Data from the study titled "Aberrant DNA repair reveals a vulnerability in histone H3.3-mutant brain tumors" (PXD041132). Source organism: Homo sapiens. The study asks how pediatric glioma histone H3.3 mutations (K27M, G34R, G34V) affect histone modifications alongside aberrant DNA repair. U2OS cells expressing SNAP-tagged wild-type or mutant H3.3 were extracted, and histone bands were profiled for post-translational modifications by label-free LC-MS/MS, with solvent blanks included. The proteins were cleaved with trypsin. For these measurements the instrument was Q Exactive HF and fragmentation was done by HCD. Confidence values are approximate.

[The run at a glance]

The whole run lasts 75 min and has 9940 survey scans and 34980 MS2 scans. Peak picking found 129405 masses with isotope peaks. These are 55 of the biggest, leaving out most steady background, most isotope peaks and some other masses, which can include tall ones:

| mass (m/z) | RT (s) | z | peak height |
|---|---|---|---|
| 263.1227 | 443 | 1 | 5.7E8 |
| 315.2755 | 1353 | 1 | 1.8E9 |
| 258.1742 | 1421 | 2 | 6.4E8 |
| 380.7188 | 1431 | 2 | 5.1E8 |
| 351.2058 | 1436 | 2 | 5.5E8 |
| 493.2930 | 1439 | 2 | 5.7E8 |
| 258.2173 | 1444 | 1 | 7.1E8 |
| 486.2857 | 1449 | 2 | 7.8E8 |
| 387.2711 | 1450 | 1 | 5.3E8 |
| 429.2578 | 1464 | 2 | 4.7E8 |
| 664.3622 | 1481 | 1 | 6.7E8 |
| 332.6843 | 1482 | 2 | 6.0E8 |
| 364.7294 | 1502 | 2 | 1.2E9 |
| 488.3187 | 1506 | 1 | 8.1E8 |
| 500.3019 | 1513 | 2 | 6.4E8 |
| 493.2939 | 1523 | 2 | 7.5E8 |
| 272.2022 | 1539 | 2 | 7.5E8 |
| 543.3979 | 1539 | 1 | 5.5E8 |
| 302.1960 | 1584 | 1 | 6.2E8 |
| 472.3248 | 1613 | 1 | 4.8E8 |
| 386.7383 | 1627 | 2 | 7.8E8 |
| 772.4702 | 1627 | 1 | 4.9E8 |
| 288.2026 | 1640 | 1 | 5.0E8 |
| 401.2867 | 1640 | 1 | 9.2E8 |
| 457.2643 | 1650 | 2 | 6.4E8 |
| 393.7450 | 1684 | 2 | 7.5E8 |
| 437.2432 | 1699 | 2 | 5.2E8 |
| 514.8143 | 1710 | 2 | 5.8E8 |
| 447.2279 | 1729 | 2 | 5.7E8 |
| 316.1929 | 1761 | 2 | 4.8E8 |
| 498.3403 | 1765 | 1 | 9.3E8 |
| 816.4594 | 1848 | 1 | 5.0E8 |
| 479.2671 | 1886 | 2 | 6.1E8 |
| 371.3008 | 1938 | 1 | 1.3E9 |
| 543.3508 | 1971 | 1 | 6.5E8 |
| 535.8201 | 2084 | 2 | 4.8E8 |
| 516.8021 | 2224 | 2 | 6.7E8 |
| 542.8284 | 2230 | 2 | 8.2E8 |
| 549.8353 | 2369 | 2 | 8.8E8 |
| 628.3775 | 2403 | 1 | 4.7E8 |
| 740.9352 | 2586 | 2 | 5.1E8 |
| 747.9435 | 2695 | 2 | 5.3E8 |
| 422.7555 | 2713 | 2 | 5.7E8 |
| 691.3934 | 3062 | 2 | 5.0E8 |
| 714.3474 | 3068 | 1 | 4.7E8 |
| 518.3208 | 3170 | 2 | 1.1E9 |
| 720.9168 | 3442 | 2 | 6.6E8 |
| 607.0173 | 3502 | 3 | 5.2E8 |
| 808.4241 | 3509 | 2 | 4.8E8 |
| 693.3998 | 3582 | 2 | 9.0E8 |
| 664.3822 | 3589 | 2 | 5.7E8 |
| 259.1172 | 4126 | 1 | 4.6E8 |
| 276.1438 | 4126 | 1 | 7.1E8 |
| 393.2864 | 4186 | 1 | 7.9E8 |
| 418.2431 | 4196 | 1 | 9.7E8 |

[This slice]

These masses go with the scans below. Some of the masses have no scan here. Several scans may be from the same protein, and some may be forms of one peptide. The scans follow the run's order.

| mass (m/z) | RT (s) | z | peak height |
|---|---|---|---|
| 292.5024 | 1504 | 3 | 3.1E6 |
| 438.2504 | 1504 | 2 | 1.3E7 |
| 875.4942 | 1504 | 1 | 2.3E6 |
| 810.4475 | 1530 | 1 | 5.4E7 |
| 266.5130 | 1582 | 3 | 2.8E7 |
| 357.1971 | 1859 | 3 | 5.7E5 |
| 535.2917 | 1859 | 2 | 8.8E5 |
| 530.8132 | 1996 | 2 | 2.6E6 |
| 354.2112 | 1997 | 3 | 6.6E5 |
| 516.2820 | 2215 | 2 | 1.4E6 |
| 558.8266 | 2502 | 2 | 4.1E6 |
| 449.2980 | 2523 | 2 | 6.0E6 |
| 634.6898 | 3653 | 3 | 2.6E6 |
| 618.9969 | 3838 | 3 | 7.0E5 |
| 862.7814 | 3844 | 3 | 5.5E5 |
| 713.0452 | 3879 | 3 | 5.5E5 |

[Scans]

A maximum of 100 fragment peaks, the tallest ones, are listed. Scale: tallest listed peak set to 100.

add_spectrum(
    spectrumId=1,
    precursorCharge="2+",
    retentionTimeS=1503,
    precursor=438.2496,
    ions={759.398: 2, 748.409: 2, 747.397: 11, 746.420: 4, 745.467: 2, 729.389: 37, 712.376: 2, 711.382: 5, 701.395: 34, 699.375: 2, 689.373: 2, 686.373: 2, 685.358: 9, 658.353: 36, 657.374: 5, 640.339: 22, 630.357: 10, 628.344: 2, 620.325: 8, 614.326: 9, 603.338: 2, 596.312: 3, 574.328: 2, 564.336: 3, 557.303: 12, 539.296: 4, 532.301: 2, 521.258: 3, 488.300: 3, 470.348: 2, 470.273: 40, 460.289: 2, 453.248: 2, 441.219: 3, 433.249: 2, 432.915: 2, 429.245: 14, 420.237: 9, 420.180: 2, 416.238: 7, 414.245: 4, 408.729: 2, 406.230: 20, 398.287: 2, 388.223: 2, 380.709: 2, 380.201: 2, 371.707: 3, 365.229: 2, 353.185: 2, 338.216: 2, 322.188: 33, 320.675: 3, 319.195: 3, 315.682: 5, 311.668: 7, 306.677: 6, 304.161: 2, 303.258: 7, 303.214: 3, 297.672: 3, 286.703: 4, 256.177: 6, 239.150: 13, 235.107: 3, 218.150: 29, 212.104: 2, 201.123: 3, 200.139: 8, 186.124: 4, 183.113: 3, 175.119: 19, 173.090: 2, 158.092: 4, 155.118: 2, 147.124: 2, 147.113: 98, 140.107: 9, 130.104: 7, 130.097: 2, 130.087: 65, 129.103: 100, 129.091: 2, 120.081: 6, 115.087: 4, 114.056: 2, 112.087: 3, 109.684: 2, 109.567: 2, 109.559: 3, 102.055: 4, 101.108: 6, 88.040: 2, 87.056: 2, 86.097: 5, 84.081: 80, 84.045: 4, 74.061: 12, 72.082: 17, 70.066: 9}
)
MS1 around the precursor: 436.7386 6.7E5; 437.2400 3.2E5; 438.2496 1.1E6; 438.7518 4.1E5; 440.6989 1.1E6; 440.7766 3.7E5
Top candidate: VRVDSTAK
How sure: firm, 99%
Protein: T-complex protein 1 subunit beta (CCT2, P78371)
Peak labels:
y1 147.113
y2 218.150
y3 319.195
y4 406.230
y5 521.258
y6 620.325
b2 256.177
b4 470.273
b5 557.303
b6 658.353
b7 729.389
y1-H2O 129.103
y1-NH3 130.087
y2-H2O 200.139
y2-NH3 201.123
y4-H2O 388.223
y7-NH3 759.398
y7-NH3²⁺ 380.201
b2-NH3 239.150
b3-NH3 338.216
b4-NH3 453.248
b5-H2O 539.296
b6-H2O 640.339
b6-H2O²⁺ 320.675
b7-H2O 711.382
a6 630.357
a7 701.395
p-H2O²⁺ 429.245
immonium V 72.082
immonium T 74.061
immonium K-NH3 84.081
immonium D 88.040
immonium K 101.108
immonium R-NH3 112.087
y1-H2O 13C 130.104

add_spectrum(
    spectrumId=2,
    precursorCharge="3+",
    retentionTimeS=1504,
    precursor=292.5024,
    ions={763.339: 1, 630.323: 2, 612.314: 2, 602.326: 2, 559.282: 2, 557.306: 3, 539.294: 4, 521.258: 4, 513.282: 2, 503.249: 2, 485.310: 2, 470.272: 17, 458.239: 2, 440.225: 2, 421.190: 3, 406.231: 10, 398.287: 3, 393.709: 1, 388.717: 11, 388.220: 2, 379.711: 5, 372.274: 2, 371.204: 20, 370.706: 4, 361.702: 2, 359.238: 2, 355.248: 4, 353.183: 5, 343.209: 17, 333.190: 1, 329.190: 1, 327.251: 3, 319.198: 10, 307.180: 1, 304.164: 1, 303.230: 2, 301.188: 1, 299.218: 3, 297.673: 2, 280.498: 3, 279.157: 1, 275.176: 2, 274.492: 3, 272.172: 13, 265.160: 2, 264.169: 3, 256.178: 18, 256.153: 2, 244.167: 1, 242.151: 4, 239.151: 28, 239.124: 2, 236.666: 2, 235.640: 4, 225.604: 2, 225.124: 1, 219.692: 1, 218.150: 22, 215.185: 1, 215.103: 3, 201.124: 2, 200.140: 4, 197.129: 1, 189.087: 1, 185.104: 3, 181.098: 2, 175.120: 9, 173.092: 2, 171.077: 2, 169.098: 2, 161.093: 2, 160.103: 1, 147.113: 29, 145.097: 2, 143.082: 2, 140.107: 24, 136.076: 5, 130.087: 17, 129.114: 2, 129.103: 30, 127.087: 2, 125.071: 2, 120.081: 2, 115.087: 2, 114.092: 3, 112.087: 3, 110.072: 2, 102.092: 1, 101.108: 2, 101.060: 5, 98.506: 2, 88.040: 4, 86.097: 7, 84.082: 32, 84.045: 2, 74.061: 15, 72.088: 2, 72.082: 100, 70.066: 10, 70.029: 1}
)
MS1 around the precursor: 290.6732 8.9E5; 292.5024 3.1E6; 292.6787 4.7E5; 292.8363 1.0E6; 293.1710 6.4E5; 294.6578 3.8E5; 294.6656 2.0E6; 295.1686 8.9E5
The same neutral mass as scan 1, at another charge and at about the same time. The peaks in common include that scan's b2, b4, b5, y1, y2, y3, y4 and y5.
Top candidate: VRVDSTAK
How sure: firm, 99%
Protein: T-complex protein 1 subunit beta (CCT2, P78371)
Peak labels:
y1 147.113
y1²⁺ 74.061
y2 218.150
y3 319.198
y3²⁺ 160.103
y4 406.231
y5 521.258
y7²⁺ 388.717
b2 256.178
b3 355.248
b4 470.272
b4²⁺ 235.640
b5 557.306
b5²⁺ 279.157
y1-H2O 129.103
y1-NH3 130.087
y2-H2O 200.140
y2-NH3 201.124
y3-H2O 301.188
y4-H2O 388.220
y5-H2O 503.249
y7-H2O²⁺ 379.711
b2-NH3 239.151
b5-H2O 539.294
a3 327.251
internal TA-CO 145.097
internal ST-CO 161.093
internal ST-H2O 171.077
internal TA 173.092
internal ST 189.087
internal VD 215.103
internal RVD 371.204
internal RVDS 458.239
immonium V 72.082
immonium K-NH3 84.082
immonium D 88.040
immonium K 101.108
immonium R-NH3 112.087
immonium R 129.114

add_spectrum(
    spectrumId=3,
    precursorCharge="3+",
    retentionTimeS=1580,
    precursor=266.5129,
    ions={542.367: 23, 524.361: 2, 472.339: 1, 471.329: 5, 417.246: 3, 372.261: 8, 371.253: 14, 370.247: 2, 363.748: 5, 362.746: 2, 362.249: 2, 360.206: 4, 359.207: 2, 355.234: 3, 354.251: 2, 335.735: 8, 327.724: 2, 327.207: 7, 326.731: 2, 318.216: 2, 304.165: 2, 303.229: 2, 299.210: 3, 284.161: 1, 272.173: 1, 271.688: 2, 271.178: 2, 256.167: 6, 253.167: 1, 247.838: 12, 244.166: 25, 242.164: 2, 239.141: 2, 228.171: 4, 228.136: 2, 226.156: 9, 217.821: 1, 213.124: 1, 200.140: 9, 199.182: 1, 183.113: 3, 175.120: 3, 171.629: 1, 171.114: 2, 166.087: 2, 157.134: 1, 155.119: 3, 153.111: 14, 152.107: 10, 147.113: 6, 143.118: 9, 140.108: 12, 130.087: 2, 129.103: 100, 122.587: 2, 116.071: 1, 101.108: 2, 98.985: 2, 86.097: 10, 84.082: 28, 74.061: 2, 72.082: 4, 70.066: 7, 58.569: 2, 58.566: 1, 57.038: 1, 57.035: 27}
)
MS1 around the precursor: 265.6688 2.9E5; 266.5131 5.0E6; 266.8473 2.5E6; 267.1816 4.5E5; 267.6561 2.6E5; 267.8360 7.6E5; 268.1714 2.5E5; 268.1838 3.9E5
Top candidate: PKTVKPK
How sure: tentative, 60%
Peak labels:
y1 147.113
y1²⁺ 74.061
y2 244.166
y2²⁺ 122.587
y3 372.261
y4 471.329
b2 226.156
b3 327.207
y1-H2O 129.103
y1-NH3 130.087
y3-H2O 354.251
y3-NH3 355.234
a3 299.210
immonium P 70.066
immonium V 72.082
immonium K-NH3 84.082
immonium K 101.108

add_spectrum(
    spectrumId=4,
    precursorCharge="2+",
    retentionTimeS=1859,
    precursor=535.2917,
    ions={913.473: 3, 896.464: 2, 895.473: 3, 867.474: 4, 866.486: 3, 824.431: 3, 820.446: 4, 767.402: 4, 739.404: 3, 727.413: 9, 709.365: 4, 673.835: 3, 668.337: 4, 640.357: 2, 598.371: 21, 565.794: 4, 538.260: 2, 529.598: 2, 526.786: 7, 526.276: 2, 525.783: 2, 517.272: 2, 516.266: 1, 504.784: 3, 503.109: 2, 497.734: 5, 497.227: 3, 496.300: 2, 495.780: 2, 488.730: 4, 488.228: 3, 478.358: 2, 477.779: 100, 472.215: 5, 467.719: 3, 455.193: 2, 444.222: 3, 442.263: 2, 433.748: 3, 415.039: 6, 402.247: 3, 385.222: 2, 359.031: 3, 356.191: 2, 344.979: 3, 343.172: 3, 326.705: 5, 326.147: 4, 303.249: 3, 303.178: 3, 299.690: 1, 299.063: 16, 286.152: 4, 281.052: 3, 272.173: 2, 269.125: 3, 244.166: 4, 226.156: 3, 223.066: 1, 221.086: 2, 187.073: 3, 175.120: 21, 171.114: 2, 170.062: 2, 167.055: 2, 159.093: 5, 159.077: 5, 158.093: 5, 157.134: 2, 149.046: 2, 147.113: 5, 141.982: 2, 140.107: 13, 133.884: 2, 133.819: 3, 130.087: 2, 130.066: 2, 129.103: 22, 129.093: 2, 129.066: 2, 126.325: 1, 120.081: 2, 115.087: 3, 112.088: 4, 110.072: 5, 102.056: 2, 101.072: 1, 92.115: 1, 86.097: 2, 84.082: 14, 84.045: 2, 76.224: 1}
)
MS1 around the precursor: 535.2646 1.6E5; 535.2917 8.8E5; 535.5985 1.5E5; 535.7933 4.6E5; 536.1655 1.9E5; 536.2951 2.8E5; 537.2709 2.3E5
Top candidate: DAREPVVGAR
How sure: firm, 99%
Protein: Chitinase domain-containing protein 1 (CHID1, Q9BWS9)
Peak labels:
y1 175.120
y3 303.178
y4 402.247
y6 598.371
y6²⁺ 299.690
y7 727.413
y8²⁺ 442.263
y9²⁺ 477.779
b2 187.073
b3 343.172
b4 472.215
b6 668.337
b7 767.402
b8 824.431
b9 895.473
y1-NH3 158.093
y3-NH3 286.152
y4-NH3 385.222
y8-NH3 866.486
y8-NH3²⁺ 433.748
b3-NH3 326.147
b4-NH3 455.193
a2 159.077
a4 444.222
a9 867.474
p-NH3²⁺ 526.786
internal GA-CO 101.072
internal GA 129.066
immonium E-H2O 84.045
immonium E 102.056
immonium R-NH3 112.088

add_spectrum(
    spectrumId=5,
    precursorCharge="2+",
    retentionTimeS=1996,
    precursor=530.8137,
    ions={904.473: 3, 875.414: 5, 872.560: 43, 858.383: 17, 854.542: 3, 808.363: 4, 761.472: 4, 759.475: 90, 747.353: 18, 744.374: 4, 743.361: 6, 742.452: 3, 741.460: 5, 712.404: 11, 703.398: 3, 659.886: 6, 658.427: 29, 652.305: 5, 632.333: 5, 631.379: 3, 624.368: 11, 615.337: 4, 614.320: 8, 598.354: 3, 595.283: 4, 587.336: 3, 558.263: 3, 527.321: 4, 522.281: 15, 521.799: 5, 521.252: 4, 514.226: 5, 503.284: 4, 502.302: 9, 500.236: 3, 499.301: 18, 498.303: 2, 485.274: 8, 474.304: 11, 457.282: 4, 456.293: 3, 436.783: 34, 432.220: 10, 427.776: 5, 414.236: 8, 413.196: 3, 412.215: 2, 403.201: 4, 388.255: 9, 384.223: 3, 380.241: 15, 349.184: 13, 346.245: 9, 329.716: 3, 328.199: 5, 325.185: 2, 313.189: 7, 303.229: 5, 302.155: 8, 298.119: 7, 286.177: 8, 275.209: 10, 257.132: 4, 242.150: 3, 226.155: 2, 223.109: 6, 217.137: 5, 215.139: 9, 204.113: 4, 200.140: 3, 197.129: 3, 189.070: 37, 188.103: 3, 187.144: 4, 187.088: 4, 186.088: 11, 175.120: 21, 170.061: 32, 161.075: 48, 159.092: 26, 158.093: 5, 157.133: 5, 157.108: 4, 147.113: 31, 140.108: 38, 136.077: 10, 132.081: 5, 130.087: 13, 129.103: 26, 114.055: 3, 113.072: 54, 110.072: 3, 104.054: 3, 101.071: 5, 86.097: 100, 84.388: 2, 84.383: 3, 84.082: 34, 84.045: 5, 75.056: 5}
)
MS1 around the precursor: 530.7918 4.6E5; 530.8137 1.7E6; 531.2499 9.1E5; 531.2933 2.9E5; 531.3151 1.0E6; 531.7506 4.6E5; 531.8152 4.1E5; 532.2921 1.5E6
Top candidate: GMITK[Propionyl]QAKK
How sure: good, 90%
Protein: Serine/threonine-protein phosphatase PP1-gamma catalytic subunit (PPP1CC, P36873)
Peak labels:
y1 147.113
y2 275.209
y3 346.245
y4 474.304
y5 658.427
y5²⁺ 329.716
y6 759.475
y6²⁺ 380.241
y7 872.560
y7²⁺ 436.783
y8²⁺ 502.302
b2 189.070
b3 302.155
b4 403.201
y1-H2O 129.103
y1-NH3 130.087
y4-H2O 456.293
y4-NH3 457.282
y6-H2O 741.460
y6-NH3 742.452
y7-H2O 854.542
y7-H2O²⁺ 427.776
a2 161.075
internal IT-CO 187.144
internal IT-H2O 197.129
internal AK 200.140
internal IT 215.139
internal TK[Propionyl] 286.177
internal K[Propionyl]Q 313.189
internal QAK 328.199
internal K[Propionyl]QA 384.223
internal TK[Propionyl]Q 414.236
internal TK[Propionyl]QA 485.274
internal ITK[Propionyl]Q 527.321
immonium Q-NH3 84.045
immonium K-NH3 84.082
immonium L/I 86.097
immonium Q 101.071
immonium M 104.054

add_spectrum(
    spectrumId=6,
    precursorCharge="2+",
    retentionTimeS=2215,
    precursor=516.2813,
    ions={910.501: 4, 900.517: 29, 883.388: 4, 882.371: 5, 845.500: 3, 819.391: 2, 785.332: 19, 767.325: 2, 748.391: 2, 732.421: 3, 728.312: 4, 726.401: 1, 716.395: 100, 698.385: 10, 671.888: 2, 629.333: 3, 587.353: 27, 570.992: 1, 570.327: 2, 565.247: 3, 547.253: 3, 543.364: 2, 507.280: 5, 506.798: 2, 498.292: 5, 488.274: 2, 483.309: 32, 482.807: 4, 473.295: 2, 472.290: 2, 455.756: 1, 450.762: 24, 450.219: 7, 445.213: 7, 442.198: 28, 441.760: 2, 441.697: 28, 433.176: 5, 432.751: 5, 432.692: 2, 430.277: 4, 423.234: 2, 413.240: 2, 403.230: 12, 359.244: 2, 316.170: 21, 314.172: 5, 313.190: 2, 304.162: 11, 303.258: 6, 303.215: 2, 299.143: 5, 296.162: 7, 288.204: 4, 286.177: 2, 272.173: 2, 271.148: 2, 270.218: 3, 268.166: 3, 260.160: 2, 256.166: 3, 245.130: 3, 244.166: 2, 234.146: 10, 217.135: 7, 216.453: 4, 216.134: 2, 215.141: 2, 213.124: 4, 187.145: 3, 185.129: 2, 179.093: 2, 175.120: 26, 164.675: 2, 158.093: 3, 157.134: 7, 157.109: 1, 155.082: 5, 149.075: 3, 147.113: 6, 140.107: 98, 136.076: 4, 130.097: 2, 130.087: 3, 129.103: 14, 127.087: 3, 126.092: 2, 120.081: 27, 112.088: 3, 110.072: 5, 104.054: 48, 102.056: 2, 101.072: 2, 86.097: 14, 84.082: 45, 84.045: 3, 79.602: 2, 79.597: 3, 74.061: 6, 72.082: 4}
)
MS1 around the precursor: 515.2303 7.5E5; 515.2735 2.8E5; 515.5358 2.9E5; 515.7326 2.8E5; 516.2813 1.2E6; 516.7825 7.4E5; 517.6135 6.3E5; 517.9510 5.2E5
Top candidate: MK[Propionyl]EK[Propionyl]VER
How sure: good, 90%
Protein: T-complex protein 1 subunit beta (CCT2, P78371)
Peak labels:
y1 175.120
y2 304.162
y3 403.230
y4 587.353
y5 716.395
y6 900.517
y6²⁺ 450.762
b2 316.170
b3 445.213
b4 629.333
y1-H2O 157.109
y1-NH3 158.093
y4-NH3 570.327
y5-H2O 698.385
y6-H2O²⁺ 441.760
b2-NH3 299.143
p-H2O²⁺ 507.280
internal EK[Propionyl]V 413.240
internal K[Propionyl]EK[Propionyl] 498.292
immonium V 72.082
immonium E-H2O 84.045
immonium E 102.056
immonium M 104.054
immonium R-NH3 112.088

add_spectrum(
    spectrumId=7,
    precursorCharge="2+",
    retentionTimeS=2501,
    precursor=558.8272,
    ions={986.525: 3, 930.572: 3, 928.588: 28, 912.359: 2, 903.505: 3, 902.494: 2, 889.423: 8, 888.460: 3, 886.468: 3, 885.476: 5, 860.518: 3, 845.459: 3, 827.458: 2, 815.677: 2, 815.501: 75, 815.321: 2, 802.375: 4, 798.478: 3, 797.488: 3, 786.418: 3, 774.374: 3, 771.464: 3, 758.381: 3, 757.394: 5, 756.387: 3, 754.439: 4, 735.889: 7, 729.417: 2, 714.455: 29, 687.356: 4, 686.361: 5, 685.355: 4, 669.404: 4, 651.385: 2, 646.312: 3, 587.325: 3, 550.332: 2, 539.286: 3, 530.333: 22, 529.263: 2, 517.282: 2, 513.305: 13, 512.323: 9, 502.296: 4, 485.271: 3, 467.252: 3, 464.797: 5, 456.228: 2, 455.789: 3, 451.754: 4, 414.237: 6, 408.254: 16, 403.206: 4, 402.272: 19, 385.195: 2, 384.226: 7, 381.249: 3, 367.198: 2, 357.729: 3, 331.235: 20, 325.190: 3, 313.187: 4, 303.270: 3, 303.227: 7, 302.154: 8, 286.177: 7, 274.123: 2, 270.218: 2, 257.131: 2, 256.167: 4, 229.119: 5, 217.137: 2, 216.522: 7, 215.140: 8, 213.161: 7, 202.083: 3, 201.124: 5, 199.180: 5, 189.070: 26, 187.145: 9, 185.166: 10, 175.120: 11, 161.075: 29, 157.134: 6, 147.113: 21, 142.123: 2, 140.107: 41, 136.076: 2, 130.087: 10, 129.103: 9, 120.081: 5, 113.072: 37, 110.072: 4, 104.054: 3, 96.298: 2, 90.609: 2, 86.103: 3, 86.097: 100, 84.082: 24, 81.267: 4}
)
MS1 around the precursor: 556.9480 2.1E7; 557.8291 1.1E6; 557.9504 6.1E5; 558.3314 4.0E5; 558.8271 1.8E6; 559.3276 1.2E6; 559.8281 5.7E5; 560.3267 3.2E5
Compared with scan 5, the neutral mass is about 56.03 Da heavier. Recurring here: scan 5's b2, b3, b4 and y1. Moved by the same mass, divided by the ion's charge: scan 5's y2 to 331.235, y3 to 402.272, y4 to 530.333, y5 to 714.455, y5²⁺ to 357.729.
Top candidate: GMITK[Propionyl]QAK[Propionyl]K
How sure: good, 90%
Protein: Serine/threonine-protein phosphatase PP1-gamma catalytic subunit (PPP1CC, P36873)
Peak labels:
y1 147.113
y2 331.235
y3 402.272
y4 530.333
y5 714.455
y5²⁺ 357.729
y6 815.501
y6²⁺ 408.254
y7 928.588
y7²⁺ 464.797
b2 189.070
b3 302.154
b4 403.206
b5 587.325
b7 786.418
y1-H2O 129.103
y1-NH3 130.087
y4-H2O 512.323
y4-NH3 513.305
y6-H2O 797.488
y6-NH3 798.478
y7-H2O²⁺ 455.789
b4-H2O 385.195
a2 161.075
internal IT-CO 187.145
internal IT 215.140
internal AK[Propionyl] 256.167
internal TK[Propionyl] 286.177
internal K[Propionyl]Q 313.187
internal K[Propionyl]QA 384.226
internal TK[Propionyl]Q 414.237
internal TK[Propionyl]QA 485.271
immonium K-NH3 84.082
immonium L/I 86.097
immonium M 104.054

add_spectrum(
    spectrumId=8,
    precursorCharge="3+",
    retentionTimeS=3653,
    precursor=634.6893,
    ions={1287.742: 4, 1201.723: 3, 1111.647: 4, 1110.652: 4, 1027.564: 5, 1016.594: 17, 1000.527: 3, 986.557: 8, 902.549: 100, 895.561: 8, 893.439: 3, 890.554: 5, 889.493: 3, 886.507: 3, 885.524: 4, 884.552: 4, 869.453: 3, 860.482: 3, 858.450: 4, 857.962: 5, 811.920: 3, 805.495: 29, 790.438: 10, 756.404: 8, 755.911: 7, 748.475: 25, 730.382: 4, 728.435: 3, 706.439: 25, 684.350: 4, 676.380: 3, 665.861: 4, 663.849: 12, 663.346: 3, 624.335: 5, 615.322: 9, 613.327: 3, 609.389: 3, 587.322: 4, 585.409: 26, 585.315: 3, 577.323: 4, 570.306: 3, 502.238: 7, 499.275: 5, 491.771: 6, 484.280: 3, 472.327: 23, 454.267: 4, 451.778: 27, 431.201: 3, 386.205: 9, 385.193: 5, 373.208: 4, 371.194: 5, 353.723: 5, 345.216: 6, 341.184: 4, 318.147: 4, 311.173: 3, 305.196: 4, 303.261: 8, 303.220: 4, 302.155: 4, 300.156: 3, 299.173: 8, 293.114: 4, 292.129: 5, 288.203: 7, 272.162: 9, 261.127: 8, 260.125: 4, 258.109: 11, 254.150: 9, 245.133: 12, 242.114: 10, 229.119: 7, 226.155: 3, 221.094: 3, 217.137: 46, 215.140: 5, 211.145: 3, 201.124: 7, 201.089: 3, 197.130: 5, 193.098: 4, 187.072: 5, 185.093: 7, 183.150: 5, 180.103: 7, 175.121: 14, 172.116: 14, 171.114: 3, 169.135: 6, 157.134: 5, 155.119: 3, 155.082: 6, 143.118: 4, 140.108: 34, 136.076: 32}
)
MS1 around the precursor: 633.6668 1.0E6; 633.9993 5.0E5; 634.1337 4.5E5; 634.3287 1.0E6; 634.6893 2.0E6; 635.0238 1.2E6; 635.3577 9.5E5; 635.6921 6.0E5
Top candidate: MLGEALSK[Propionyl]NPGYIK[Propionyl]LR
How sure: good, 90%
Protein: Prohibitin-2 (PHB2, Q99623)
Peak labels:
y1 175.121
y2 288.203
y3 472.327
y4 585.409
y5 748.475
y6 805.495
y7 902.549
y7²⁺ 451.778
y8 1016.594
y10 1287.742
b2 245.133
b3 302.155
b4 431.201
b5 502.238
b6 615.322
b9 1000.527
y7-NH3 885.524
b7-H2O 684.350
b8-NH3 869.453
a2 217.137
a6 587.322
internal LG-CO 143.118
internal PG 155.082
internal LG 171.114
internal GE 187.072
internal GY-CO 193.098
internal EA 201.089
internal LS 201.124
internal GY 221.094
internal SK[Propionyl]-H2O 254.150
internal GEA 258.109
internal SK[Propionyl] 272.162
internal K[Propionyl]N 299.173
internal LGE 300.156
internal PGY 318.147
internal LGEA 371.194
internal SK[Propionyl]N 386.205
internal PGYIK[Propionyl]L 728.435
immonium Y 136.076

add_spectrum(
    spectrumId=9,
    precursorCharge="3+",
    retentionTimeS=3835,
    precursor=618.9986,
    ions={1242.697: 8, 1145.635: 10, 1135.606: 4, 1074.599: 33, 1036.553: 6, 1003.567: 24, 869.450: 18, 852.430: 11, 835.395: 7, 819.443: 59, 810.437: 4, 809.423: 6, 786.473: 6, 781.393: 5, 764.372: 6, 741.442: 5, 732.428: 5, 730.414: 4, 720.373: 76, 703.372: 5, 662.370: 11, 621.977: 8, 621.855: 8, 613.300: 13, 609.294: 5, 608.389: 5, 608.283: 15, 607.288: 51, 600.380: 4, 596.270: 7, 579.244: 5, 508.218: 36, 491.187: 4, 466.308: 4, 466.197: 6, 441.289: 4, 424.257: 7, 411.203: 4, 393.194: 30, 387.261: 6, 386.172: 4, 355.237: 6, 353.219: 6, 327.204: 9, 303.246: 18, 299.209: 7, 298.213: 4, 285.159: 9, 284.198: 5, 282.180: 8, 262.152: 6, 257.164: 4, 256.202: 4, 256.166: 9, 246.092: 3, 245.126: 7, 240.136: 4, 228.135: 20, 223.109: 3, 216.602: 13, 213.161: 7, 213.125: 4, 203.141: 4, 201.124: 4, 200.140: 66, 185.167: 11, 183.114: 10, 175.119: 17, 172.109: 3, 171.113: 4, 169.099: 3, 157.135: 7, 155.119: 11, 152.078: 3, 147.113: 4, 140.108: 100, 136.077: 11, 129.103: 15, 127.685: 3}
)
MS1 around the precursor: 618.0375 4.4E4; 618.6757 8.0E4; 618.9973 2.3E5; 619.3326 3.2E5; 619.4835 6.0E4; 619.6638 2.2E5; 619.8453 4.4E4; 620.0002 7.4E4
Top candidate: NIGVDNPAAK[Propionyl]VLVDMSR
How sure: good, 90%
Protein: T-complex protein 1 subunit beta (CCT2, P78371)
Peak labels:
y1 175.119
y2 262.152
y3 393.194
y4 508.218
y5 607.288
y6 720.373
y7 819.443
y8 1003.567
y9 1074.599
y10 1145.635
y11 1242.697
y11²⁺ 621.855
b2 228.135
b3 285.159
b6 613.300
b8 781.393
b9 852.430
b10 1036.553
b11 1135.606
y2-NH3 245.126
y4-NH3 491.187
b6-NH3 596.270
b8-NH3 764.372
b9-NH3 835.395
a2 200.140
a3 257.164
internal PA 169.099
internal IG 171.113
internal VL-CO 185.167
internal VL 213.161
internal PAA 240.136
internal AK[Propionyl] 256.166
internal K[Propionyl]V-CO 256.202
internal K[Propionyl]V 284.198
internal AAK[Propionyl] 327.204
internal AK[Propionyl]V 355.237
internal GVDN 386.172
internal PAAK[Propionyl] 424.257

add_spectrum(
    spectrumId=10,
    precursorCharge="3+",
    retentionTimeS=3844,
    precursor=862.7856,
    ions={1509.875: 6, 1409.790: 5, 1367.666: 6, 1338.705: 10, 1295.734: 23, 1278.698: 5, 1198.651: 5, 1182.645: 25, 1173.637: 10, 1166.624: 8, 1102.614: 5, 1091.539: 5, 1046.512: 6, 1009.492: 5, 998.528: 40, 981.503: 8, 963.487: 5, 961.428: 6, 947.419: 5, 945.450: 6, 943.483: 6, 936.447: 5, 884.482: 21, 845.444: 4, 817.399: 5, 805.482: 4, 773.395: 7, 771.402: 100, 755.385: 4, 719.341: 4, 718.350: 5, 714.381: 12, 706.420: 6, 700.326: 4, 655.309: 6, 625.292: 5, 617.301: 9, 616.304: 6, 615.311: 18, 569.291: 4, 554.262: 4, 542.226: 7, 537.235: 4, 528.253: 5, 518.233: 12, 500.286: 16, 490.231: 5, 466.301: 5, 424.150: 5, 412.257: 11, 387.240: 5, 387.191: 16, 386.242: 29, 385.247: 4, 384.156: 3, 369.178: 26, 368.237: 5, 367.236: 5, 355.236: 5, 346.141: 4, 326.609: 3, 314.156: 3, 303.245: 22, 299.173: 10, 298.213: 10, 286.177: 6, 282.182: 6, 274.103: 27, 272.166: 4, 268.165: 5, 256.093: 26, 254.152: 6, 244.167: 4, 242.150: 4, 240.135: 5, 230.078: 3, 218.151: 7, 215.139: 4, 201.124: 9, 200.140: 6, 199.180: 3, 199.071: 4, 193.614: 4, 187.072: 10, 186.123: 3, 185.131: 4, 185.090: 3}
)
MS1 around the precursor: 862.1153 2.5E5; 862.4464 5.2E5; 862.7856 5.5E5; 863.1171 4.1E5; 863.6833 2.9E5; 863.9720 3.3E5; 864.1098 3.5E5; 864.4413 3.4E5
Top candidate: DASLMVTNDGATILK[Propionyl]NIGVDNPAAK at M+2
How sure: good, 90%
Protein: T-complex protein 1 subunit beta (CCT2, P78371)
Peak labels:
y2 218.151
y4 386.242
y5 500.286
y6 615.311
y7 714.381
y8 771.402
y9 884.482
y10 998.528
y11 1182.645
y12 1295.734
y14 1509.875
b2 187.072
b3 274.103
b4 387.191
b5 518.233
b6 617.301
b7 718.350
b9 947.419
y2-H2O 200.140
y2-NH3 201.124
y10-NH3 981.503
y12-NH3 1278.698
b3-H2O 256.093
b4-H2O 369.178
b7-H2O 700.326
b21-NH3²⁺ 1091.539
internal TI 215.139
internal ND 230.078
internal PAA 240.135
internal ATI-H2O 268.165
internal ATI 286.177
internal LK[Propionyl] 298.213
internal K[Propionyl]N 299.173
internal LK[Propionyl]N 412.257

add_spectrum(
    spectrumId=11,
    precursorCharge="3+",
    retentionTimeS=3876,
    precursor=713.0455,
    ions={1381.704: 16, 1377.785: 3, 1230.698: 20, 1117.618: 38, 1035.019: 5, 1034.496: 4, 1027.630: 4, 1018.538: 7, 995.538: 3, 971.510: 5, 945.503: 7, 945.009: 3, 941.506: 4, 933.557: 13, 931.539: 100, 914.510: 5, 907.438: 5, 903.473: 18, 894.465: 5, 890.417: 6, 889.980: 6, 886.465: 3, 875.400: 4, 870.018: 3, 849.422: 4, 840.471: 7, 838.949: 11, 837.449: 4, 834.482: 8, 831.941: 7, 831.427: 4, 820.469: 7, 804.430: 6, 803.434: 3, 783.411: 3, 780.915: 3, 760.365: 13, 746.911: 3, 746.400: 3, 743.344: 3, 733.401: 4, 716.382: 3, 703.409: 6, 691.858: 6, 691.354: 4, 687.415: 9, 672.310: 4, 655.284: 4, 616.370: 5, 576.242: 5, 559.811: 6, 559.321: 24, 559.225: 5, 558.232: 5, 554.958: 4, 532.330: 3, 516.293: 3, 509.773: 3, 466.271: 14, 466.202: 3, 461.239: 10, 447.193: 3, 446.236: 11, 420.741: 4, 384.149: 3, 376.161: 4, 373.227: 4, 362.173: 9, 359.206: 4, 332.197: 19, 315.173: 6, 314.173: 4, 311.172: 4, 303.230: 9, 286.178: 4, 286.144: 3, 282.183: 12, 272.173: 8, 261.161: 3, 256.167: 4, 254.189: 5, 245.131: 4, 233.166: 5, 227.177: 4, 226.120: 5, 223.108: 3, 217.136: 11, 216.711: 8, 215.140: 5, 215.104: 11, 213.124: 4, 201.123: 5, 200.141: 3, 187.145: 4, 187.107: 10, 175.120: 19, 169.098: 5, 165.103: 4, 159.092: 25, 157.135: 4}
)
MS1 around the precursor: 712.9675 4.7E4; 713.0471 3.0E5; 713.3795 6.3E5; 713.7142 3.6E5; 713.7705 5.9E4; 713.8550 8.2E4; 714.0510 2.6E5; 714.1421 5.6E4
Top candidate: FK[Propionyl]EANNFLWPFKLSSPR
How sure: good, 90%
Protein: Large ribosomal subunit protein uL30 (RPL7, P18124)
Peak labels:
y1 175.120
y2 272.173
y3 359.206
y4 446.236
y5 559.321
y6 687.415
y7 834.482
y8 931.539
y8²⁺ 466.271
y9 1117.618
y10 1230.698
y11 1377.785
y12²⁺ 746.400
y13²⁺ 803.434
y14²⁺ 838.949
y15²⁺ 903.473
y16²⁺ 995.538
b2 332.197
b3 461.239
b6 760.365
b7 907.438
b14²⁺ 889.980
y8-NH3 914.510
y15-H2O²⁺ 894.465
b2-NH3 315.173
b6-NH3 743.344
b7-NH3 890.417
b12-H2O²⁺ 780.915
b13-H2O²⁺ 837.449
internal LS 201.123
internal PF-CO 217.136
internal FL-CO 233.166
internal PF 245.131
internal FL 261.161
internal K[Propionyl]E-CO 286.178
internal K[Propionyl]E 314.173
internal PFK 373.227
internal NNF 376.161
immonium W 159.092

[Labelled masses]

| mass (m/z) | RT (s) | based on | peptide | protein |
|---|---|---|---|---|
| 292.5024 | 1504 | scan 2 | VRVDSTAK | CCT2 |
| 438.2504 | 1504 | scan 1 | VRVDSTAK | CCT2 |
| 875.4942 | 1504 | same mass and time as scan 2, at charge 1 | VRVDSTAK | CCT2 |
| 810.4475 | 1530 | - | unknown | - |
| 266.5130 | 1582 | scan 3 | PKTVKPK (uncertain) | - |
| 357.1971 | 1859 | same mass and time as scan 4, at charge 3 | DAREPVVGAR | CHID1 |
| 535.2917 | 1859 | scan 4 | DAREPVVGAR | CHID1 |
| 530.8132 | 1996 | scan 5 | GMITK[Propionyl]QAKK | PPP1CC |
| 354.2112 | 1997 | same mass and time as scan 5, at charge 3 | GMITK[Propionyl]QAKK | PPP1CC |
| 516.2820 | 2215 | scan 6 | MK[Propionyl]EK[Propionyl]VER | CCT2 |
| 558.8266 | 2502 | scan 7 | GMITK[Propionyl]QAK[Propionyl]K | PPP1CC |
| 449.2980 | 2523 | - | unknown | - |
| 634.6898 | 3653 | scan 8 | MLGEALSK[Propionyl]NPGYIK[Propionyl]LR | PHB2 |
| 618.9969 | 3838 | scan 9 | NIGVDNPAAK[Propionyl]VLVDMSR | CCT2 |
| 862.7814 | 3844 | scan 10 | DASLMVTNDGATILK[Propionyl]NIGVDNPAAK at M+2 | CCT2 |
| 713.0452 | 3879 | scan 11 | FK[Propionyl]EANNFLWPFKLSSPR | RPL7 |

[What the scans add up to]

- Scans 1, 2, 6, 9 and 10: 4 peptides of T-complex protein 1 subunit beta (CCT2, P78371). These scans cover residues 58-89, 256-263 and 275-281 of its 535 residues.